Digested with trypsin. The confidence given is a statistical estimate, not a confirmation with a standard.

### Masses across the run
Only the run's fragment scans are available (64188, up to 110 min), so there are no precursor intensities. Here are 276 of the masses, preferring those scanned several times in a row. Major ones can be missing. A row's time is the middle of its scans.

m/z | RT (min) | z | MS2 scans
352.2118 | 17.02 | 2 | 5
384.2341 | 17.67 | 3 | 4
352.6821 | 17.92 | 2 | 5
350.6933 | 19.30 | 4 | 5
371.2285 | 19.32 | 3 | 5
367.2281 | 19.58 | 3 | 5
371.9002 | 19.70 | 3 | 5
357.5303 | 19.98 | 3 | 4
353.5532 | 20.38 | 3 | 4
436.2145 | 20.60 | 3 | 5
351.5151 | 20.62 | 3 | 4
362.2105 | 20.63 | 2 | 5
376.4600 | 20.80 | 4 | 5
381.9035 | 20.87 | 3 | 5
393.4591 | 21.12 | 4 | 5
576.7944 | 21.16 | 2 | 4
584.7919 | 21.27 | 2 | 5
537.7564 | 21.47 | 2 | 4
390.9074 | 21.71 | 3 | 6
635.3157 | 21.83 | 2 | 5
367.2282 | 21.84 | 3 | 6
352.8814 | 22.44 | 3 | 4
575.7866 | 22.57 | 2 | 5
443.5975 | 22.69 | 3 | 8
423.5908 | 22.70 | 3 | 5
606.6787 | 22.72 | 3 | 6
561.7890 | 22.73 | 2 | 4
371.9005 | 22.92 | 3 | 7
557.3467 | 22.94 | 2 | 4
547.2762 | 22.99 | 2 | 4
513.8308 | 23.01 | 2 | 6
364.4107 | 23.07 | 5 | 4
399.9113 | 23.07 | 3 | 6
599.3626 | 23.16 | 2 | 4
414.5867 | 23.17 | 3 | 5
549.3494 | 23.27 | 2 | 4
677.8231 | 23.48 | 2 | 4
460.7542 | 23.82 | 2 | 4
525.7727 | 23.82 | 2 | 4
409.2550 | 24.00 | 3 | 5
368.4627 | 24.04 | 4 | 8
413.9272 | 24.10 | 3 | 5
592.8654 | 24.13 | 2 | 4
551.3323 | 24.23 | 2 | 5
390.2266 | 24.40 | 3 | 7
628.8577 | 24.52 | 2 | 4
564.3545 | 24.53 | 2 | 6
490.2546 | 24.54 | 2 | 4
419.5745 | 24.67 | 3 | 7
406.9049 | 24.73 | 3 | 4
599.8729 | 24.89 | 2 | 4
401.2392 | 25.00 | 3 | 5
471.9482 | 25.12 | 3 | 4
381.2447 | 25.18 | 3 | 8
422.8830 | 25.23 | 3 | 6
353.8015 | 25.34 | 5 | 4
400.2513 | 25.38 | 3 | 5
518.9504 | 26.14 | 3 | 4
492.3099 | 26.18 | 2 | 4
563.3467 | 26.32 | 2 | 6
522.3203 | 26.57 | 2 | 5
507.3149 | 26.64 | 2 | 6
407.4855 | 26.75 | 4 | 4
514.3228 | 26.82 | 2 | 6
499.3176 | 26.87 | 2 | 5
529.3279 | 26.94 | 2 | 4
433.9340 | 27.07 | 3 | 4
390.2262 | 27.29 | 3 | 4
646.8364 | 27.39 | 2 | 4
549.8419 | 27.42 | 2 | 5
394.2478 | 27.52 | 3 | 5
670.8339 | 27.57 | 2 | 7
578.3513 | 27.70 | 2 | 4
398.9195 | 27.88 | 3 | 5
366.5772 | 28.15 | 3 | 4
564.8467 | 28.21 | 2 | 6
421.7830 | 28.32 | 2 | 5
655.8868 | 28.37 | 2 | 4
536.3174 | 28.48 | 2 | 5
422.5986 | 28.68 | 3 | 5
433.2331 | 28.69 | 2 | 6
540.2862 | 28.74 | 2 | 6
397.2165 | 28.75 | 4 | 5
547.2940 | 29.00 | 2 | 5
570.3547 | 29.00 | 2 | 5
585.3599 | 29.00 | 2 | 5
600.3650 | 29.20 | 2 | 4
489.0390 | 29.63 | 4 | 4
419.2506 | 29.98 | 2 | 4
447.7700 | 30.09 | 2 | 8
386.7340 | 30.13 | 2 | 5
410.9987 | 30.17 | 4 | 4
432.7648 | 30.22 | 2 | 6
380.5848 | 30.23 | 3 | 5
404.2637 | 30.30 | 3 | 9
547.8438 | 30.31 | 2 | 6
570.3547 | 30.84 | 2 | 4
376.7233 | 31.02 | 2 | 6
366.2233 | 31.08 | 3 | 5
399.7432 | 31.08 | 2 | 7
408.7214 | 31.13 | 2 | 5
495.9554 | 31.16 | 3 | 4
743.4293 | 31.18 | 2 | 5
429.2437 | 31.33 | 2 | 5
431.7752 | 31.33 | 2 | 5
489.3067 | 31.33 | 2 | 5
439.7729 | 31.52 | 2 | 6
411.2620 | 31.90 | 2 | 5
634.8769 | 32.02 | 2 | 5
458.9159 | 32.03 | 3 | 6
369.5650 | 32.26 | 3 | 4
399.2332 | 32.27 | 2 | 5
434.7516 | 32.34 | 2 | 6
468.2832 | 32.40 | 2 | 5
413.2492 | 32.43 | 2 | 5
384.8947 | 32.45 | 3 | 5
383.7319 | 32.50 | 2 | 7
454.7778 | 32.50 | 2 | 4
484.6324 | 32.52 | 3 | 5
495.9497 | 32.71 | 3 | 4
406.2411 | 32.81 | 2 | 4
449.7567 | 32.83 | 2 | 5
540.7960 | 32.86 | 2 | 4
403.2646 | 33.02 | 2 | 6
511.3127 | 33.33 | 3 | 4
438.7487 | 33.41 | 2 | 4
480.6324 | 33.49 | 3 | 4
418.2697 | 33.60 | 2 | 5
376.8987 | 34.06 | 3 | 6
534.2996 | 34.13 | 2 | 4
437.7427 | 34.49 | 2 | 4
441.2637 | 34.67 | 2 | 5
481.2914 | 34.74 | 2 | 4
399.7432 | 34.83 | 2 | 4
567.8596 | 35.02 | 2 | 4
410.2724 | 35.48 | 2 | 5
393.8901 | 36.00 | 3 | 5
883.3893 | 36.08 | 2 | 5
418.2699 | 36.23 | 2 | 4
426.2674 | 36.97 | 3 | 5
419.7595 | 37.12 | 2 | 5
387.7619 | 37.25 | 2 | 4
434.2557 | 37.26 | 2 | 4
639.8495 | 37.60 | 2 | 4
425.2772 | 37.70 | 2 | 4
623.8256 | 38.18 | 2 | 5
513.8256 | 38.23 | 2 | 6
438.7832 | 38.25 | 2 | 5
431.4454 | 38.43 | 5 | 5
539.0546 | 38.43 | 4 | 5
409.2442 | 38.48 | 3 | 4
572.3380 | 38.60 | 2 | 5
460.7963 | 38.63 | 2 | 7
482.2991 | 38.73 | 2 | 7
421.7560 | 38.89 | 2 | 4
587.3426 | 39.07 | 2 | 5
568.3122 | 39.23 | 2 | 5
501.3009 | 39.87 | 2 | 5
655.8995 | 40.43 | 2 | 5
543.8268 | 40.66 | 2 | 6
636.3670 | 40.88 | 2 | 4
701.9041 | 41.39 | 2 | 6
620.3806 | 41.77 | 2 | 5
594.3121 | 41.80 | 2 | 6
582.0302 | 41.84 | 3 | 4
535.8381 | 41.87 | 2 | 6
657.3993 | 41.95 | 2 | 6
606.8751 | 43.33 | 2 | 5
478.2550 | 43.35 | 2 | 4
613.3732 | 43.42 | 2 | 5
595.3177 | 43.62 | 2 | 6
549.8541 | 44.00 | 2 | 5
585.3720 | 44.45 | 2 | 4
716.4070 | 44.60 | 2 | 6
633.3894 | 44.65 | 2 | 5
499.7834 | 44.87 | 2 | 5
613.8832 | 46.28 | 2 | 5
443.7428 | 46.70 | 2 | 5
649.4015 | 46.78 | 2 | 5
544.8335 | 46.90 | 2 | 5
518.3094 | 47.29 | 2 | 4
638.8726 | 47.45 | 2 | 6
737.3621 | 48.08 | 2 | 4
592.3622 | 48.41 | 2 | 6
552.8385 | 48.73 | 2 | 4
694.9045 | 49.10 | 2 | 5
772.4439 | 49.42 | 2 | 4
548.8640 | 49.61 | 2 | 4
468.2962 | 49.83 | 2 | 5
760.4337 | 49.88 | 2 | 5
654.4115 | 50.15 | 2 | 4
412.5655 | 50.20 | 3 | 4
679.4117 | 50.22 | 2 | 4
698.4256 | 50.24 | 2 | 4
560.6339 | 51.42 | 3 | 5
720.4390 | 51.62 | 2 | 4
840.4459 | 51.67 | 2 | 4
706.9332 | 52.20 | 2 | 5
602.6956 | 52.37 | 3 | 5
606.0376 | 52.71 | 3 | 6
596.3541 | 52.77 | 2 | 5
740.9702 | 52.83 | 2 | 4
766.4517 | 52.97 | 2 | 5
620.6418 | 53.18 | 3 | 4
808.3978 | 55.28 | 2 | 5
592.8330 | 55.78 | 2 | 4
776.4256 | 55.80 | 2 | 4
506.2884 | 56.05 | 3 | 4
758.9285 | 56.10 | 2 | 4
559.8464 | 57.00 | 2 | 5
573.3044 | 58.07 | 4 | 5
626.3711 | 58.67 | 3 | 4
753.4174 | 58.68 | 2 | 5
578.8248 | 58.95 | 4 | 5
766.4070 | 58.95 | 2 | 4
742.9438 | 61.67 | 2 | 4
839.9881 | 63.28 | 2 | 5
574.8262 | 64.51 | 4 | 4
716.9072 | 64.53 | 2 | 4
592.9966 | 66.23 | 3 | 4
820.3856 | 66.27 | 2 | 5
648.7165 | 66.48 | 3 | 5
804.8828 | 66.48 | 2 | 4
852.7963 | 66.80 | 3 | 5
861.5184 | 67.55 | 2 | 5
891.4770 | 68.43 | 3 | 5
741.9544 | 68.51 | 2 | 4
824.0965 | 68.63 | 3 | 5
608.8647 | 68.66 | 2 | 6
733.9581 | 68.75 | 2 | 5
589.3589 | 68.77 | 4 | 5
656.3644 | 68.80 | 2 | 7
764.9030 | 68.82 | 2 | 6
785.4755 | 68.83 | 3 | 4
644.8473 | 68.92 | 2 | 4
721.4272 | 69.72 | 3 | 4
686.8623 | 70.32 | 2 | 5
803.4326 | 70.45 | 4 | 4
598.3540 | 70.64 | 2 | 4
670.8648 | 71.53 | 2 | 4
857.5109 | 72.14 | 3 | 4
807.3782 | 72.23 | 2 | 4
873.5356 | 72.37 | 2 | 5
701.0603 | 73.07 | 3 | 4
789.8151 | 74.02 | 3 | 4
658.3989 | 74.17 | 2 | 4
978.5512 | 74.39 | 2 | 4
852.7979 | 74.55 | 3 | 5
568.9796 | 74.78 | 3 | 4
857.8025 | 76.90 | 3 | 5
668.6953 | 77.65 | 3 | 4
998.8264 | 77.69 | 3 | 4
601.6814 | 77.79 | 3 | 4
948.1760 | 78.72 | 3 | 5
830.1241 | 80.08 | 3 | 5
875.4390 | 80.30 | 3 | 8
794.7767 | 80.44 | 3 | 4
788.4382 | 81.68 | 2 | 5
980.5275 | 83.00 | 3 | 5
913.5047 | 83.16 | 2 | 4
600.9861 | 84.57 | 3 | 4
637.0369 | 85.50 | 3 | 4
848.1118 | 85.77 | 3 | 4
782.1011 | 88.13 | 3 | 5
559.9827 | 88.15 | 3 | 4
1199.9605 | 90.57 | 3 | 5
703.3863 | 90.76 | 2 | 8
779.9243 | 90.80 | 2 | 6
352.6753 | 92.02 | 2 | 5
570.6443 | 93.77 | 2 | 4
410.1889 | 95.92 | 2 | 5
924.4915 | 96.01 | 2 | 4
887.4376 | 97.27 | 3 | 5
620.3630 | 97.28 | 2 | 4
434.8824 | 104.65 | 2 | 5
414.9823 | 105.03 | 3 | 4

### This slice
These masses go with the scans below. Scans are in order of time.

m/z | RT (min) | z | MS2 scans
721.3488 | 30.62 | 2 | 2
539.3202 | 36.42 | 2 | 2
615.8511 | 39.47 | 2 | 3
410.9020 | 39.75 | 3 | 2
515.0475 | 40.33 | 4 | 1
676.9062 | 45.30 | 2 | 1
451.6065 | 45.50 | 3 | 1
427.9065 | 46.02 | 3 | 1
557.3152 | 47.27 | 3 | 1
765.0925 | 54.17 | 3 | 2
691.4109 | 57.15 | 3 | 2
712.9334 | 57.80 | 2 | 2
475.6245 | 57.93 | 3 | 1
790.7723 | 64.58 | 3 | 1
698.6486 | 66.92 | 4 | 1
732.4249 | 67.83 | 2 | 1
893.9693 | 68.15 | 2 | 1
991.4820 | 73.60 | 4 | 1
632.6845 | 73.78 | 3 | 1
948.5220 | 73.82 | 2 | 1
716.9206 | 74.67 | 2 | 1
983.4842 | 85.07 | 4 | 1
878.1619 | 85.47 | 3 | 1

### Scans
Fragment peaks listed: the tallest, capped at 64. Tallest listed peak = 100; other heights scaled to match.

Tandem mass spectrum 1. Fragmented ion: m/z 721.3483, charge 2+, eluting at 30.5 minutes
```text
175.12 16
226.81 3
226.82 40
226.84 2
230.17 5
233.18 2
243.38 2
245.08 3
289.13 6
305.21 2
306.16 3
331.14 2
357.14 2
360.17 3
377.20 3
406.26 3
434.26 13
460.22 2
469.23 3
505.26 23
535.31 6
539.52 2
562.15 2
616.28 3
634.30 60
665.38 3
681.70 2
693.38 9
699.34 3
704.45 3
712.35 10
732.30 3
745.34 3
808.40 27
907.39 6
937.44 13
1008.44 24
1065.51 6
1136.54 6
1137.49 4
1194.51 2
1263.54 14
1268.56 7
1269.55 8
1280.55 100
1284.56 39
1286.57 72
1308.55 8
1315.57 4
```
Annotation: 634.30 [y5], 808.40 [b5], 1008.44 [y9], 505.26 [y4], 175.12 [y1], 937.44 [b6], 434.26 [b1], 712.35 [precursor-H2O 2+], 693.38 [b4], 907.39 [y8], 1065.51 [b7], 535.31 [b2], 289.13 [y2-NH3], 1136.54 [b8], 360.17 [y3-NH3], 732.30 [y6-NH3], 406.26 [a1], 306.16 [y2], 616.28 [y5-H2O], 377.20 [y3], 245.08 [internal DE], 305.21 [whole tag], 331.14 [internal QAM]
Possible sequences:
1. (tmtpro)-ETGTDEQAMR | 0.99

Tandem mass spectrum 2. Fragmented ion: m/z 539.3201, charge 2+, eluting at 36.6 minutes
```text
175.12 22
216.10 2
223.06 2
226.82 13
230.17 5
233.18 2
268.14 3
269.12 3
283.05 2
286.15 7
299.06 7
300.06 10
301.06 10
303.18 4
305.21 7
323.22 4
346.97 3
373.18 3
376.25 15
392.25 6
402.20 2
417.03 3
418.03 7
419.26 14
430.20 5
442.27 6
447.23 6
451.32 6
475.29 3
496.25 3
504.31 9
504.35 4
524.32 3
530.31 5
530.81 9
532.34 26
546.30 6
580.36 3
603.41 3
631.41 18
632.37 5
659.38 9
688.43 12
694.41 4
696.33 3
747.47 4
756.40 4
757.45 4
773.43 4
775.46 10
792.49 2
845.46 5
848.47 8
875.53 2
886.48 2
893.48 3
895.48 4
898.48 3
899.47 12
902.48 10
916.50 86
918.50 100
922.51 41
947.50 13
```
Annotation: 532.34 [b2], 175.12 [y1], 631.41 [b3], 419.26 [b1], 688.43 [b4], 775.46 [b5], 659.38 [y6], 530.81 [precursor-NH3 2+], 286.15 [y2-NH3], 305.21 [whole tag], 546.30 [y5], 447.23 [y4], 430.20 [y4-NH3], 530.31 [precursor-H2O 2+], 303.18 [y2], 504.35 [a2], 757.45 [b5-H2O], 747.47 [a5], 603.41 [a3], 373.18 [y3-NH3]
Possible sequences:
1. (tmtpro)-NLVGSQR | 0.99

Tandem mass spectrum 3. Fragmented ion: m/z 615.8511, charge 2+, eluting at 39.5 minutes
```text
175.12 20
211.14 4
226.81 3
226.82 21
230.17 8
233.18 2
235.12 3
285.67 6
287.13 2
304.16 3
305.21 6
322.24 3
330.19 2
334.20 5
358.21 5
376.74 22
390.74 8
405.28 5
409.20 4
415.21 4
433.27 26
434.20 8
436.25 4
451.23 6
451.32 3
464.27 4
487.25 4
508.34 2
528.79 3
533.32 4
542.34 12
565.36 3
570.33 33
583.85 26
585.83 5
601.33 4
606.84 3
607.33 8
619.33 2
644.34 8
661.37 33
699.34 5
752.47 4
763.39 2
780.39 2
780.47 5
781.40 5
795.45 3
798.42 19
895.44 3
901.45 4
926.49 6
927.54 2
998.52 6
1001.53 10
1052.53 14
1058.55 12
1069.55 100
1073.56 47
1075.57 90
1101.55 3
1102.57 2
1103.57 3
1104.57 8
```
Annotation: 570.33 [b2], 661.37 [y5], 433.27 [b1], 175.12 [y1], 798.42 [y6], 542.34 [a2], 434.20 [y3-NH3], 644.34 [y5-NH3], 607.33 [precursor-NH3 2+], 390.74 [b4 2+], 305.21 [whole tag], 451.23 [y3], 781.40 [y6-NH3], 358.21 [internal PIF], 780.47 [b4], 405.28 [a1], 487.25 [internal PIFE], 464.27 [b5 2+], 752.47 [a4], 304.16 [y2], 606.84 [precursor-H2O 2+], 528.79 [b6 2+], 287.13 [y2-NH3], 927.54 [b5]
Possible sequences:
1. (tmtpro)-QHPIFER | 0.95

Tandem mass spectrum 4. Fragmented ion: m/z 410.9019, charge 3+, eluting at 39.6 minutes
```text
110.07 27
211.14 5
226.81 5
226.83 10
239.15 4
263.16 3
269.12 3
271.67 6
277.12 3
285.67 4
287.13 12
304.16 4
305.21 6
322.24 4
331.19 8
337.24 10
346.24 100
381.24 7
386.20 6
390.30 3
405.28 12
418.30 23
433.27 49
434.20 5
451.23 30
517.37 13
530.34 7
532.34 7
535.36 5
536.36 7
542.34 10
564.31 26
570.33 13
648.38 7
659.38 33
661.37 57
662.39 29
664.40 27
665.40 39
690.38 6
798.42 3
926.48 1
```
Same neutral mass as scan 3, at another charge and at about the same time. The peaks in common include scan 3's b1, b2, y2, y3, y5 and y6.
Annotation: 661.37 [y5], 433.27 [b1], 451.23 [y3], 110.07 [imm H], 564.31 [y4], 570.33 [b2], 287.13 [y2-NH3], 405.28 [a1], 542.34 [a2], 331.19 [y5 2+], 305.21 [whole tag], 434.20 [y3-NH3], 211.14 [internal PI], 304.16 [y2], 285.67 [b2 2+], 277.12 [internal FE], 798.42 [y6]
Possible sequences:
1. (tmtpro)-QHPIFER | 0.99

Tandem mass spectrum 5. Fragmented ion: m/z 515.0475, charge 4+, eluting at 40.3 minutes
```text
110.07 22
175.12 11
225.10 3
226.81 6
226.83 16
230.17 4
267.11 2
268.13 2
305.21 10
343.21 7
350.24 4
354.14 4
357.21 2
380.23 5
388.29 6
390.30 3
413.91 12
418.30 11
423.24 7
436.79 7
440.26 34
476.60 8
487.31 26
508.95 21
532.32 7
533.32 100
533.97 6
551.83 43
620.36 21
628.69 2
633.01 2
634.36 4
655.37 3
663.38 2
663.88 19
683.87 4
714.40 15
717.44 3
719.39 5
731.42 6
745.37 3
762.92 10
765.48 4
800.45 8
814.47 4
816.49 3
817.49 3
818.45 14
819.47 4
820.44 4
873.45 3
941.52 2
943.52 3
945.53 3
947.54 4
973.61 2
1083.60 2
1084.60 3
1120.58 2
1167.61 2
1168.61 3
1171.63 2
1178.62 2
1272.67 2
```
Annotation: 533.32 [b2], 551.83 [y7 2+], 440.26 [y4], 487.31 [y6 2+], 110.07 [imm H], 508.95 [y11 3+], 620.36 [y8 2+], 663.88 [y9 2+], 714.40 [y10 2+], 818.45 [b5], 413.91 [y8 3+], 175.12 [y1], 418.30 [b1], 762.92 [y11 2+], 305.21 [whole tag], 476.60 [y10 3+], 800.45 [b5-H2O], 343.21 [y3], 436.79 [y5 2+], 423.24 [y4-NH3], 731.42 [b4], 820.44 [y12 2+], 354.14 [internal SHE], 390.30 [a1], 225.10 [internal SH], 267.11 [internal HE], 973.61 [y6]
Possible sequences:
1. (tmtpro)-LDPTSHETK(tmtpro)PPAR | 0.99

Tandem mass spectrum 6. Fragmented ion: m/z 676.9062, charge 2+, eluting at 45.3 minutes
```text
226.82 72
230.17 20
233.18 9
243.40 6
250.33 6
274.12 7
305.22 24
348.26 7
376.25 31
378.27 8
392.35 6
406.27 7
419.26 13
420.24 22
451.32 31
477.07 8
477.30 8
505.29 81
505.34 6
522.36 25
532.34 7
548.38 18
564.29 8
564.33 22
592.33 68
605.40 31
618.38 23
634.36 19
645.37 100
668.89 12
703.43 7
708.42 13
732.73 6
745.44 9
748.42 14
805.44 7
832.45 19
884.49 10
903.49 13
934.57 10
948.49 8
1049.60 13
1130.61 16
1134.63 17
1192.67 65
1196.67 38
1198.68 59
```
Annotation: 451.32 [y1], 605.40 [y3], 305.22 [whole tag], 420.24 [b1], 548.38 [y2], 748.42 [b5], 884.49 [b7-H2O], 564.29 [b3], 805.44 [b6]
Possible sequences:
1. (tmtpro)-DGSLAGPK(tmtpro) | 0.90

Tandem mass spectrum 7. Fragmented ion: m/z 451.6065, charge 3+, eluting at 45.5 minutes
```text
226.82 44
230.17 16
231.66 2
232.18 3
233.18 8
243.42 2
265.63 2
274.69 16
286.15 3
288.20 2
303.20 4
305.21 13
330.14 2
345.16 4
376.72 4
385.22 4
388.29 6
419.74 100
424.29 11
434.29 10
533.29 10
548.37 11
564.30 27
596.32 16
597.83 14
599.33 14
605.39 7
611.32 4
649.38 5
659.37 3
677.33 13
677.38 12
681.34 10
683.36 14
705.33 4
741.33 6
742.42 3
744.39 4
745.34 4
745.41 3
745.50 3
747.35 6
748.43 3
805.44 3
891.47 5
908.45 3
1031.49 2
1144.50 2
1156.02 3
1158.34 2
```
The same neutral mass as scan 6, in a different charge state and at about the same time. The peaks in common include scan 6's b3, b5, b6, y2 and y3.
Annotation: 564.30 [b3], 274.69 [y2 2+], 305.21 [whole tag], 677.38 [b4], 548.37 [y2], 434.29 [y1-NH3], 605.39 [y3], 649.38 [a4], 303.20 [y3 2+], 805.44 [b6], 748.43 [b5], 659.37 [b4-H2O]
Possible sequences:
1. (tmtpro)-DGSLAGPK(tmtpro) | 0.90

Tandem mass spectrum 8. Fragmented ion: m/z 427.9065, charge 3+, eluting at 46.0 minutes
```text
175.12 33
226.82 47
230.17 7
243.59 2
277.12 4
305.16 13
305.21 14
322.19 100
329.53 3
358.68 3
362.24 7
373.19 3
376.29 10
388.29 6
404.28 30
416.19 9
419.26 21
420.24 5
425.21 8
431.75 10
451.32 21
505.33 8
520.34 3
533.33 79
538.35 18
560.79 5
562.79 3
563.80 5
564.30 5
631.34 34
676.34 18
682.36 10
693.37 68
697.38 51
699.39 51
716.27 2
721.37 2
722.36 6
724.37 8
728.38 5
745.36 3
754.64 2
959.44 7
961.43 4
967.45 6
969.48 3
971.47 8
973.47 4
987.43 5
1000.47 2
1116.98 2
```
Annotation: no ion series assigned
Possible sequences: no peptide assigned

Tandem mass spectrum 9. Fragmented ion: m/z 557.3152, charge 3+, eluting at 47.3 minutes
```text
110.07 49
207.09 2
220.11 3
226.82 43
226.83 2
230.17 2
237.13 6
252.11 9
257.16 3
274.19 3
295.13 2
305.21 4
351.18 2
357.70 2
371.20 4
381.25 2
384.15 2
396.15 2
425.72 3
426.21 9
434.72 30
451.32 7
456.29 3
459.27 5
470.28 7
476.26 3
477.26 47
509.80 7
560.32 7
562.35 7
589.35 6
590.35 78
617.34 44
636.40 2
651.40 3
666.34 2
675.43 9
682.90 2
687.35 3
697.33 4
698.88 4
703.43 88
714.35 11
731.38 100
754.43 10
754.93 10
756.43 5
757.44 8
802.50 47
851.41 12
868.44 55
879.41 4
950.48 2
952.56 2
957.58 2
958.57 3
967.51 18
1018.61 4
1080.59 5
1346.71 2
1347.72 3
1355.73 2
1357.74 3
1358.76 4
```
Annotation: 731.38 [y7], 703.43 [b4], 590.35 [b3], 868.44 [y8], 110.07 [imm H], 802.50 [b5], 477.26 [b2], 617.34 [y6], 434.72 [y8 2+], 967.51 [y9], 851.41 [y8-NH3], 714.35 [y7-NH3], 252.11 [internal HN], 426.21 [y8-NH3 2+], 675.43 [a4], 470.28 [b6 2+], 562.35 [a3], 560.32 [y5], 237.13 [internal VH], 459.27 [y4], 1080.59 [y10], 371.20 [y3-NH3], 305.21 [whole tag], 698.88 [b11 2+], 257.16 [y2-NH3], 425.72 [y8-H2O 2+], 274.19 [y2], 351.18 [internal VHN], 950.48 [y9-NH3]
Possible sequences:
1. (tmtpro)-GDLLVHNGTANVR | 0.99

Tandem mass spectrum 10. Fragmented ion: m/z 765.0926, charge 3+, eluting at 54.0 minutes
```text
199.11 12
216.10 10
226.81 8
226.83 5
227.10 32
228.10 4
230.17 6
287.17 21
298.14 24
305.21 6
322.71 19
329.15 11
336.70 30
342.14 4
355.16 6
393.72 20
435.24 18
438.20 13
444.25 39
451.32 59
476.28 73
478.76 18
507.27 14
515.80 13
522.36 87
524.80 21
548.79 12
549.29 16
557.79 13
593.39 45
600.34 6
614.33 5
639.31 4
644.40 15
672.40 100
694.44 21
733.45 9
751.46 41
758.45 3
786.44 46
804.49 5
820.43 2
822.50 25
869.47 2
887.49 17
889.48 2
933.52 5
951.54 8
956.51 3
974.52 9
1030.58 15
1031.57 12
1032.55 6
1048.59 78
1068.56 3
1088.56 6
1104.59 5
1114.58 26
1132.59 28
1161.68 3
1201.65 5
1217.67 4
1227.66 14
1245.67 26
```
Annotation: 672.40 [b4], 522.36 [y2], 1048.59 [y8], 476.28 [b2], 451.32 [y1], 786.44 [b5], 593.39 [y3], 751.46 [y5], 227.10 [internal PE], 1132.59 [b9], 1114.58 [b9-H2O], 1245.67 [b10], 822.50 [y6], 298.14 [internal PEA], 524.80 [y8 2+], 694.44 [y4], 887.49 [b6], 644.40 [a4], 1030.58 [y8-H2O], 1227.66 [b10-H2O], 515.80 [y8-H2O 2+], 1031.57 [y8-NH3], 199.11 [internal PE-CO], 216.10 [internal NT], 974.52 [b7], 733.45 [y5-H2O], 951.54 [y7], 305.21 [whole tag], 355.16 [internal PEAG], 804.49 [y6-H2O], 933.52 [y7-H2O], 1104.59 [a9], 956.51 [b7-H2O], 758.45 [a5], 1161.68 [y9], 869.47 [b6-H2O]
Possible sequences:
1. (tmtpro)-GNPVNTSGTLPEAGTAAK(tmtpro) | 0.99

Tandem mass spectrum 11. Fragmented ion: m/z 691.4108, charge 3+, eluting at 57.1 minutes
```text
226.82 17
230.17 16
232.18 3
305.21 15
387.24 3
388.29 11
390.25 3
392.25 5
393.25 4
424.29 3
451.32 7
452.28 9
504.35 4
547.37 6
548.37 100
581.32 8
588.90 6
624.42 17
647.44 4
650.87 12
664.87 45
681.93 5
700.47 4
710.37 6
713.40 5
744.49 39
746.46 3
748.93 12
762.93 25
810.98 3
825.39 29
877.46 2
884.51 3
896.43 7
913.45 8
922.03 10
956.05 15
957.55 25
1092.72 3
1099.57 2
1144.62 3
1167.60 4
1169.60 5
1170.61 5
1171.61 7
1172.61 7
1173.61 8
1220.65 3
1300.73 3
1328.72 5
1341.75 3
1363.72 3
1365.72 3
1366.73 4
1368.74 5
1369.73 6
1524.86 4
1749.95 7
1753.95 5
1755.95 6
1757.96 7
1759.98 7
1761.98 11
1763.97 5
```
Annotation: 548.37 [y2], 664.87 [b6 2+], 744.49 [y4], 825.39 [b4], 762.93 [b8 2+], 624.42 [y6 2+], 305.21 [whole tag], 452.28 [b1], 581.32 [b2], 896.43 [b5], 451.32 [y1], 710.37 [b3], 588.90 [y5 2+], 1328.72 [b6], 713.40 [b7 2+], 681.93 [y7 2+], 1524.86 [b8], 647.44 [y3], 700.47 [internal AK(tmtpro)PV], 504.35 [internal AK(tmtpro)], 746.46 [y8 2+], 424.29 [a1], 810.98 [y9 2+], 1300.73 [a6]
Possible sequences:
1. (tmtpro)-FEEDAK(tmtpro)PVPK(tmtpro) | 0.99

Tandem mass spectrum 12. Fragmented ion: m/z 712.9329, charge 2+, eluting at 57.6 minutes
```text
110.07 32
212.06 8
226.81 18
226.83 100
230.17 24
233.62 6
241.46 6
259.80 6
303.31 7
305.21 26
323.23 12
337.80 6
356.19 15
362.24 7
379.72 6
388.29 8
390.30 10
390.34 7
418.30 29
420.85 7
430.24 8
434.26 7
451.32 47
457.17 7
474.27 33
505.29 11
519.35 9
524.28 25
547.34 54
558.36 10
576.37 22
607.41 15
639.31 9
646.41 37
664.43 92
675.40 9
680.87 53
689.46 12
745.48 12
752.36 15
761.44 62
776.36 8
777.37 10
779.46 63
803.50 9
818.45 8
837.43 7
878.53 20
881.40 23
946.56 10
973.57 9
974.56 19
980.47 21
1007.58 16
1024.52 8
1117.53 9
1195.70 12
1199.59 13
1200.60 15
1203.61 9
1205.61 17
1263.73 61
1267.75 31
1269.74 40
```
Annotation: 664.43 [y4], 779.46 [y5], 761.44 [b4], 547.34 [b2], 451.32 [y1], 646.41 [b3], 418.30 [b1], 305.21 [whole tag], 878.53 [y6], 974.56 [b7], 1007.58 [y7], 607.41 [y3], 390.30 [a1], 519.35 [a2], 818.45 [b5]
Possible sequences:
1. (tmtpro)-LEVDGGVK(tmtpro) | 0.99

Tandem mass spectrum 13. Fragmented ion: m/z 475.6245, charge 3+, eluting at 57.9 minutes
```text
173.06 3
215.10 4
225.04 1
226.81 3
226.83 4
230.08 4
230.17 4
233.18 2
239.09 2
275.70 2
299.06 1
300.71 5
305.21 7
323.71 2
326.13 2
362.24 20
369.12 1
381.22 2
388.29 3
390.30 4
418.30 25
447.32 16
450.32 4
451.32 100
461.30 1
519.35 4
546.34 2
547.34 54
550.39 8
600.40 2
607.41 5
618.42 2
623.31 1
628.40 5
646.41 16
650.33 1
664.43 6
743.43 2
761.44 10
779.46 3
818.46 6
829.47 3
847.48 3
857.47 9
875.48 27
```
Same neutral mass as scan 12, at another charge and at about the same time. The peaks in common include scan 12's b2, b3, b4, b5, y1, y3, y4 and y5.
Annotation: 451.32 [y1], 547.34 [b2], 875.48 [b6], 418.30 [b1], 646.41 [b3], 761.44 [b4], 857.47 [b6-H2O], 550.39 [y2], 305.21 [whole tag], 818.46 [b5], 664.43 [y4], 607.41 [y3], 628.40 [b3-H2O], 230.08 [internal DGG], 519.35 [a2], 215.10 [internal VD], 390.30 [a1], 847.48 [a6], 173.06 [internal DG], 779.46 [y5], 618.42 [a3], 275.70 [y2 2+], 743.43 [b4-H2O]
Possible sequences:
1. (tmtpro)-LEVDGGVK(tmtpro) | 0.99

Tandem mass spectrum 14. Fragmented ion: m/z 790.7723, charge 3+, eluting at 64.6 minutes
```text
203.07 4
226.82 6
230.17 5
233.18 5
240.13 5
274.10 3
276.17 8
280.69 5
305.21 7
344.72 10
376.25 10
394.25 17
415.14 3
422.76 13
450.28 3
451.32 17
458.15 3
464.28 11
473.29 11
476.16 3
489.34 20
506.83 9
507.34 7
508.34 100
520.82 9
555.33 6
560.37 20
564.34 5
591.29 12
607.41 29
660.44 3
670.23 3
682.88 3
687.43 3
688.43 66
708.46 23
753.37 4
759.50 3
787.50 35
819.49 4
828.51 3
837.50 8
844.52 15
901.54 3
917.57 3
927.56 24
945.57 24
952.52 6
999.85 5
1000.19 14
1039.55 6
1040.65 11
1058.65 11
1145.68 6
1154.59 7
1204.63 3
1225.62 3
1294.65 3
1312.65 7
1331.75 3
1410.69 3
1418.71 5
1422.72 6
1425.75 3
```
Annotation: 508.34 [y2], 688.43 [b4], 787.50 [b5], 607.41 [y3], 927.56 [b7-H2O], 945.57 [b7], 708.46 [y4], 560.37 [b3], 489.34 [b2], 451.32 [y1], 844.52 [b6], 1040.65 [b8-H2O], 1058.65 [b8], 376.25 [b1], 837.50 [y5], 1312.65 [y10], 1154.59 [y8], 305.21 [whole tag], 952.52 [y6], 1145.68 [b9], 1039.55 [y7], 819.49 [y5-H2O], 203.07 [internal N(deam)S], 660.44 [a4], 274.10 [internal SAN(deam)], 1225.62 [y9], 1331.75 [b11], 917.57 [a7], 759.50 [a5], 1294.65 [y10-H2O]
Possible sequences:
1. (tmtpro)-AIAQVGTISAN(deam)SDETVGK(tmtpro) | 0.99

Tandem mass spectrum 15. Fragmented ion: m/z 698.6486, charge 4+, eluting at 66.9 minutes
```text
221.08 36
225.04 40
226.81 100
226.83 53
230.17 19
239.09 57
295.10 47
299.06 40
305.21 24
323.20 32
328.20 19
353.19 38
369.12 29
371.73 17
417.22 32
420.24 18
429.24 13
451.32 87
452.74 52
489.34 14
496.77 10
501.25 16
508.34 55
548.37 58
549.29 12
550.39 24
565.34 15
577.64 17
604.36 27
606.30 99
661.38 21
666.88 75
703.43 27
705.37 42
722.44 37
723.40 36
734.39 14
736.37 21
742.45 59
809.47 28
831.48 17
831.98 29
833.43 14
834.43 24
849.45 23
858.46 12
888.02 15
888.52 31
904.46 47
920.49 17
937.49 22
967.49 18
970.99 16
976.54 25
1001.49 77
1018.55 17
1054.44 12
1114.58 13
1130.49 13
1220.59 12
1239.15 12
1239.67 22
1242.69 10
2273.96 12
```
Annotation: 606.30 [b3], 451.32 [y1], 742.45 [y4], 508.34 [y2], 904.46 [b6], 705.37 [b4], 323.20 [y3 2+], 888.52 [y11 2+ 13C], 831.98 [y10 2+ 13C], 305.21 [whole tag], 420.24 [b1], 831.48 [y10 2+], 371.73 [y4 2+], 888.02 [y11 2+], 833.43 [b5]
Possible sequences:
1. (tmtpro)-N(deam)ADVQAIISADK(tmtpro)DVPHGK(tmtpro) | 0.98

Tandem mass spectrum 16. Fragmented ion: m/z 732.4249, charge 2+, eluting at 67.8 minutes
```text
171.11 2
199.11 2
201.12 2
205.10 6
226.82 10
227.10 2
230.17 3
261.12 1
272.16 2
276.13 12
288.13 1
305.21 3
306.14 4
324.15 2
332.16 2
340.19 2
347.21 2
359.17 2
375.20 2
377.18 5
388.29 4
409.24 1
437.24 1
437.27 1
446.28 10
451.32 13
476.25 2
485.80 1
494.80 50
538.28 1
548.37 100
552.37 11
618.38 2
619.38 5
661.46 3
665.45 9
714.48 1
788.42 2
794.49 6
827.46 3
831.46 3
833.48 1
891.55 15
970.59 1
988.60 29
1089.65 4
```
Annotation: 494.80 [y6 2+], 988.60 [y6], 891.55 [y5], 451.32 [y1], 276.13 [b3], 552.37 [y2], 446.28 [y5 2+], 665.45 [y3], 794.49 [y4], 205.10 [b2], 306.14 [internal PPE-H2O], 1089.65 [y7], 305.21 [whole tag], 340.19 [internal PEL], 201.12 [internal VT], 476.25 [b5], 272.16 [internal AVT], 199.11 [internal TP], 324.15 [internal PPE], 227.10 [internal PE], 171.11 [internal AV], 375.20 [b4], 347.21 [a4], 437.27 [y5-H2O 2+], 970.59 [y6-H2O], 538.28 [internal PPELT], 437.24 [internal PPEL], 485.80 [y6-H2O 2+]
Possible sequences:
1. GFAVTPPELTK(tmtpro) | 0.99

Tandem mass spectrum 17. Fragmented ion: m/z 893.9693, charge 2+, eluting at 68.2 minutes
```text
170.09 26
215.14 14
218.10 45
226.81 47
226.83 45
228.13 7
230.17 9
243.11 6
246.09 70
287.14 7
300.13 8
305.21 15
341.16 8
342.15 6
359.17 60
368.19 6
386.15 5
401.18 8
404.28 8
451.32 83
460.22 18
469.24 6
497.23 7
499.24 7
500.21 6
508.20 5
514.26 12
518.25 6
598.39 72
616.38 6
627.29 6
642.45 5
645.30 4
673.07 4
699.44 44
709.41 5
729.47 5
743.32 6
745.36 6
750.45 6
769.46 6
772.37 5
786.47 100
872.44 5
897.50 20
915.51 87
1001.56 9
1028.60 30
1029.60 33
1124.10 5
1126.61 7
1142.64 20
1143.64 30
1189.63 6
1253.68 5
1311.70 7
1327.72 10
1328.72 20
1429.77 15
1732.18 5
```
Annotation: 786.47 [y4], 915.51 [y5], 451.32 [y1], 598.39 [y2], 246.09 [b2], 359.17 [b3], 218.10 [a2], 699.44 [y3], 1029.60 [y6 13C], 1028.60 [y6], 1142.64 [y7], 897.50 [y5-H2O], 460.22 [b4], 305.21 [whole tag], 215.14 [internal LT], 1327.72 [y9], 341.16 [b3-H2O], 300.13 [internal GQN], 401.18 [internal TGQN], 287.14 [internal TGQ], 499.24 [b5-H2O], 228.13 [internal NL], 243.11 [internal QN], 342.15 [b3-NH3], 627.29 [b6-H2O], 500.21 [b5-NH3], 645.30 [b6]
Possible sequences:
1. NMLTGQNLESTFK(tmtpro) | 0.99

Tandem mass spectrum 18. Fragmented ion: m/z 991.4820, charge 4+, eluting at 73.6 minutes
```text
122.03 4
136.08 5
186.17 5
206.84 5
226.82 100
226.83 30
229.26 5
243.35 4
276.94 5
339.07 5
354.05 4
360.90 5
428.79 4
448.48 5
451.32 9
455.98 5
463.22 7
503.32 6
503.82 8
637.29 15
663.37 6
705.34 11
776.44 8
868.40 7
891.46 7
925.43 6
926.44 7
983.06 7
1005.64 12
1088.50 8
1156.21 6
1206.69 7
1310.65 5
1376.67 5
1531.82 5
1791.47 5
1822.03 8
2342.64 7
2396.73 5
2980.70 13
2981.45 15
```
Annotation: 1005.64 [y6], 705.34 [b5], 1088.50 [b8], 503.82 [y6 2+ 13C], 926.44 [b7 13C], 868.40 [b6], 503.32 [y6 2+], 925.43 [b7], 136.08 [imm Y]
Possible sequences:
1. (tmtpro)-GGDGNYGYNAATEEYGNM(ox)IDM(ox)GILDPTK(tmtpro)VTR | 0.60

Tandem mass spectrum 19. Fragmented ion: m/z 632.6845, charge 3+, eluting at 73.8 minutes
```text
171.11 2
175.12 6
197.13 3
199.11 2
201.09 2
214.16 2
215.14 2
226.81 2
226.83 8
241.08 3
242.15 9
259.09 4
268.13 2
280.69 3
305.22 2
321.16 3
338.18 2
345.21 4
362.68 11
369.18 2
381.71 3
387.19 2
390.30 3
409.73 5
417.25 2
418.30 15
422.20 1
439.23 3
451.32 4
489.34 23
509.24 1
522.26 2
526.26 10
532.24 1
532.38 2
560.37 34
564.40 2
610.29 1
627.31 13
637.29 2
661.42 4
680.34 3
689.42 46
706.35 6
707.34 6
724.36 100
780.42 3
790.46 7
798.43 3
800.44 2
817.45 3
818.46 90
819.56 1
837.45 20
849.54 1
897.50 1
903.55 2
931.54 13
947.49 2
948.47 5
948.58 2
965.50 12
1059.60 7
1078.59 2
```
Annotation: 724.36 [y6], 818.46 [b5], 689.42 [b4], 560.37 [b3], 489.34 [b2], 837.45 [y7], 418.30 [b1], 627.31 [y5], 931.54 [b6], 965.50 [y8], 362.68 [y6 2+], 526.26 [y4], 242.15 [internal LQ], 790.46 [a5], 1059.60 [b7], 707.34 [y6-NH3], 706.35 [y6-H2O], 175.12 [y1], 259.09 [internal EE], 661.42 [a4], 390.30 [a1], 321.16 [y2-NH3], 241.08 [internal EE-H2O], 439.23 [y3], 171.11 [internal PT-CO], 214.16 [internal LQ-CO], 338.18 [y2], 903.55 [a6], 305.22 [whole tag], 800.44 [b5-H2O], 199.11 [internal PT], 201.09 [internal AE], 947.49 [y8-H2O], 387.19 [internal PTST], 1078.59 [y9], 532.38 [a3], 509.24 [y4-NH3], 422.20 [y3-NH3]
Possible sequences:
1. (tmtpro)-LAAEELQLPTSTYR | 0.99

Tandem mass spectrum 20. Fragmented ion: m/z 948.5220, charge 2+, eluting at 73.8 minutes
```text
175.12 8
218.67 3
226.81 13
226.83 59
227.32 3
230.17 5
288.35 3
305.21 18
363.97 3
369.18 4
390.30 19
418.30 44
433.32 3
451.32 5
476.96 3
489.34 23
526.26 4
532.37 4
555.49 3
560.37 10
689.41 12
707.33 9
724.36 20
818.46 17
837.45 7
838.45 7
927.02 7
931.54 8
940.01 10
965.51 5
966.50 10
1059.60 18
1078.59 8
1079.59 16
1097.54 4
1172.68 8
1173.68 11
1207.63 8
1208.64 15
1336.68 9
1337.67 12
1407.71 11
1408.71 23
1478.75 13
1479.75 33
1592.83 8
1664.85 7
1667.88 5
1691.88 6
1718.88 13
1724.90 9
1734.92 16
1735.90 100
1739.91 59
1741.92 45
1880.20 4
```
Same neutral mass as scan 19, in a different charge state and at about the same time. Shared peaks include that scan's b6, b7, y1, y4, y6, y7, y8 and y9.
Annotation: 418.30 [b1], 489.34 [b2], 724.36 [y6], 390.30 [a1], 1059.60 [b7], 305.21 [whole tag], 818.46 [b5], 1478.75 [y13], 1337.67 [y11 13C], 689.41 [b4], 1173.68 [b8 13C], 1407.71 [y12], 560.37 [b3], 940.01 [precursor-NH3 2+], 707.33 [y6-NH3], 1336.68 [y11], 1172.68 [b8], 175.12 [y1], 1078.59 [y9], 1207.63 [y10], 931.54 [b6], 838.45 [y7 13C], 837.45 [y7], 965.51 [y8], 526.26 [y4], 532.37 [a3]
Possible sequences:
1. (tmtpro)-LAAEELQLPTSTYR | 0.99

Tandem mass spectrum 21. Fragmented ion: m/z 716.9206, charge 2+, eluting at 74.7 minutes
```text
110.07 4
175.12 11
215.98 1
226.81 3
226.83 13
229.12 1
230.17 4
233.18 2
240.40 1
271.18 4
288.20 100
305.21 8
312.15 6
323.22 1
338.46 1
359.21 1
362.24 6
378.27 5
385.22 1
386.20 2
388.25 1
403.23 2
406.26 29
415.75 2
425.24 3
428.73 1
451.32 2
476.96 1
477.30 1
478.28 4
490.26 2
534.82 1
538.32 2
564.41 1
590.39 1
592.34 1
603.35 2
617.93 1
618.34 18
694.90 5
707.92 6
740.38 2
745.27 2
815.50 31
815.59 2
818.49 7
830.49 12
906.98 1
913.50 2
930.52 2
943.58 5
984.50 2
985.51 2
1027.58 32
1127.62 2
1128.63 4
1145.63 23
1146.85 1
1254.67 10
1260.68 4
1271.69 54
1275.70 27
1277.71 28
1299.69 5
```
Annotation: 288.20 [y2], 1027.58 [y9], 815.50 [y7], 406.26 [b1], 1145.63 [b8], 618.34 [b3], 830.49 [b5], 175.12 [y1], 305.21 [whole tag], 707.92 [precursor-H2O 2+], 312.15 [internal PDV], 378.27 [a1], 943.58 [b6], 271.18 [y2-NH3], 425.24 [internal PDVL], 603.35 [y5], 538.32 [internal PDVLL], 386.20 [y3-NH3], 490.26 [y4], 1127.62 [b8-H2O], 403.23 [y3], 913.50 [y8-NH3], 930.52 [y8], 385.22 [y3-H2O], 229.12 [internal DI]
Possible sequences:
1. (tmtpro)-TPDVLLSDIR | 0.99

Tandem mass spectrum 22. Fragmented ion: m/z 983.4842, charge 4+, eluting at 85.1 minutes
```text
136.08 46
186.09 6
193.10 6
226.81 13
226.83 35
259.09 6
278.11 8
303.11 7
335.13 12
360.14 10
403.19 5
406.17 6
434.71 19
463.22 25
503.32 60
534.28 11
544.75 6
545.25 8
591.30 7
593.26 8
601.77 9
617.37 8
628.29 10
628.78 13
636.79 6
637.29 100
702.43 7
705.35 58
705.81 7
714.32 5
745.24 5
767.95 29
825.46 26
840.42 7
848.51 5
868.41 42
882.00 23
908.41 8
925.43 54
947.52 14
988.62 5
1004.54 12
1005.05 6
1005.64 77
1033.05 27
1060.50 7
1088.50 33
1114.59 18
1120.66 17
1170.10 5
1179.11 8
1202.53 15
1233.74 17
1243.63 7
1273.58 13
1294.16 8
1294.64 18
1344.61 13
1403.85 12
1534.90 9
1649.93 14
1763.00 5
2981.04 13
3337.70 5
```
Annotation: 1005.64 [y6], 503.32 [y6 2+], 705.35 [b5], 925.43 [b7], 136.08 [imm Y], 868.41 [b6], 1088.50 [b8], 767.95 [y11 2+], 1033.05 [y16 2+], 825.46 [y12 2+], 882.00 [y13 2+], 1114.59 [y17 2+], 1233.74 [y8], 1120.66 [y7], 1202.53 [b9], 947.52 [y14 2+], 1649.93 [y12], 1273.58 [b10], 1344.61 [b11], 1403.85 [y10], 335.13 [internal GNY], 534.28 [b3], 360.14 [internal TEE], 1534.90 [y11], 278.11 [internal NY], 908.41 [b7-NH3], 617.37 [y8 2+], 1179.11 [y18 2+], 1294.16 [y20 2+], 591.30 [b4], 840.42 [a6], 702.43 [y10 2+], 1243.63 [y19 2+], 1060.50 [a8], 303.11 [internal GNM], 406.17 [internal GYNA], 186.09 [internal NA], 259.09 [internal EE], 1170.10 [y18-H2O 2+], 1763.00 [y13]
Possible sequences:
1. (tmtpro)-GGDGNYGYNAATEEYGNMIDMGILDPTK(tmtpro)VTR | 0.99

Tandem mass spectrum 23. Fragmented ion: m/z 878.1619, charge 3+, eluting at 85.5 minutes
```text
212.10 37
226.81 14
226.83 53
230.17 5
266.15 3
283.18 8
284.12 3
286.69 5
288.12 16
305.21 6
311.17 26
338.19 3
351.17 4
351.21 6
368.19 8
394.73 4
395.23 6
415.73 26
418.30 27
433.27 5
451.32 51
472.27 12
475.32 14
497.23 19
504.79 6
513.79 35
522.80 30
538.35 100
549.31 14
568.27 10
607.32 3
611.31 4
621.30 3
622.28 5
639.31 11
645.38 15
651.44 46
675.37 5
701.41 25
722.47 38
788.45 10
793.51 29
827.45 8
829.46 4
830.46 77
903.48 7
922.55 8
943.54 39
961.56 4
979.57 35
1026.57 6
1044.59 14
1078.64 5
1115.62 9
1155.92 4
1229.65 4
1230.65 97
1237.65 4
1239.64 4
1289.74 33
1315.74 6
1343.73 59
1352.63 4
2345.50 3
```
Annotation: 538.35 [y2], 1230.65 [b9], 830.46 [b5], 1343.73 [b10], 451.32 [y1], 651.44 [y3], 943.54 [b6], 722.47 [y4], 212.10 [internal PN], 979.57 [y7], 1289.74 [y10], 793.51 [y5], 418.30 [b1], 311.17 [internal PNV], 701.41 [b4], 497.23 [internal PNVGE], 288.12 [internal TAD], 645.38 [y10 2+], 475.32 [b2], 1044.59 [b7], 568.27 [internal PNVGEA], 1115.62 [b8], 368.19 [internal PNVG], 922.55 [y6], 305.21 [whole tag], 1026.57 [b7-H2O], 1315.74 [a10], 1078.64 [y8], 961.56 [y7-H2O], 284.12 [internal GPE]
Possible sequences:
1. (tmtpro)-LGPEEITADIPNVGEAALSK(tmtpro) | 0.99

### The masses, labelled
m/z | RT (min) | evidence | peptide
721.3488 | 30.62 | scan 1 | (tmtpro)-ETGTDEQAMR
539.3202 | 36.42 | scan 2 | (tmtpro)-NLVGSQR
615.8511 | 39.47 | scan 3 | (tmtpro)-QHPIFER
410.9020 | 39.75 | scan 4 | (tmtpro)-QHPIFER
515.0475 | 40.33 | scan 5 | (tmtpro)-LDPTSHETK(tmtpro)PPAR
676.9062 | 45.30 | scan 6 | (tmtpro)-DGSLAGPK(tmtpro)
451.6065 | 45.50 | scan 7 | (tmtpro)-DGSLAGPK(tmtpro)
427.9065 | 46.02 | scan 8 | no label
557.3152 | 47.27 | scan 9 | (tmtpro)-GDLLVHNGTANVR
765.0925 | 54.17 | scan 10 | (tmtpro)-GNPVNTSGTLPEAGTAAK(tmtpro)
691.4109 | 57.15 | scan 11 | (tmtpro)-FEEDAK(tmtpro)PVPK(tmtpro)
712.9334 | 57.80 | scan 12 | (tmtpro)-LEVDGGVK(tmtpro)
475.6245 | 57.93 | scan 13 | (tmtpro)-LEVDGGVK(tmtpro)
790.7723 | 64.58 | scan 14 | (tmtpro)-AIAQVGTISAN(deam)SDETVGK(tmtpro)
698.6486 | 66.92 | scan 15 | (tmtpro)-N(deam)ADVQAIISADK(tmtpro)DVPHGK(tmtpro)
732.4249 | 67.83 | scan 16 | GFAVTPPELTK(tmtpro)
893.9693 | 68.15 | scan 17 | NMLTGQNLESTFK(tmtpro)
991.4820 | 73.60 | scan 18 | (tmtpro)-GGDGNYGYNAATEEYGNM(ox)IDM(ox)GILDPTK(tmtpro)VTR (uncertain)
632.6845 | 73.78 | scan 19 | (tmtpro)-LAAEELQLPTSTYR
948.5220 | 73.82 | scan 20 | (tmtpro)-LAAEELQLPTSTYR
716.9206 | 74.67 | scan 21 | (tmtpro)-TPDVLLSDIR
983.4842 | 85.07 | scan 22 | (tmtpro)-GGDGNYGYNAATEEYGNMIDMGILDPTK(tmtpro)VTR
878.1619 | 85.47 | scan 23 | (tmtpro)-LGPEEITADIPNVGEAALSK(tmtpro)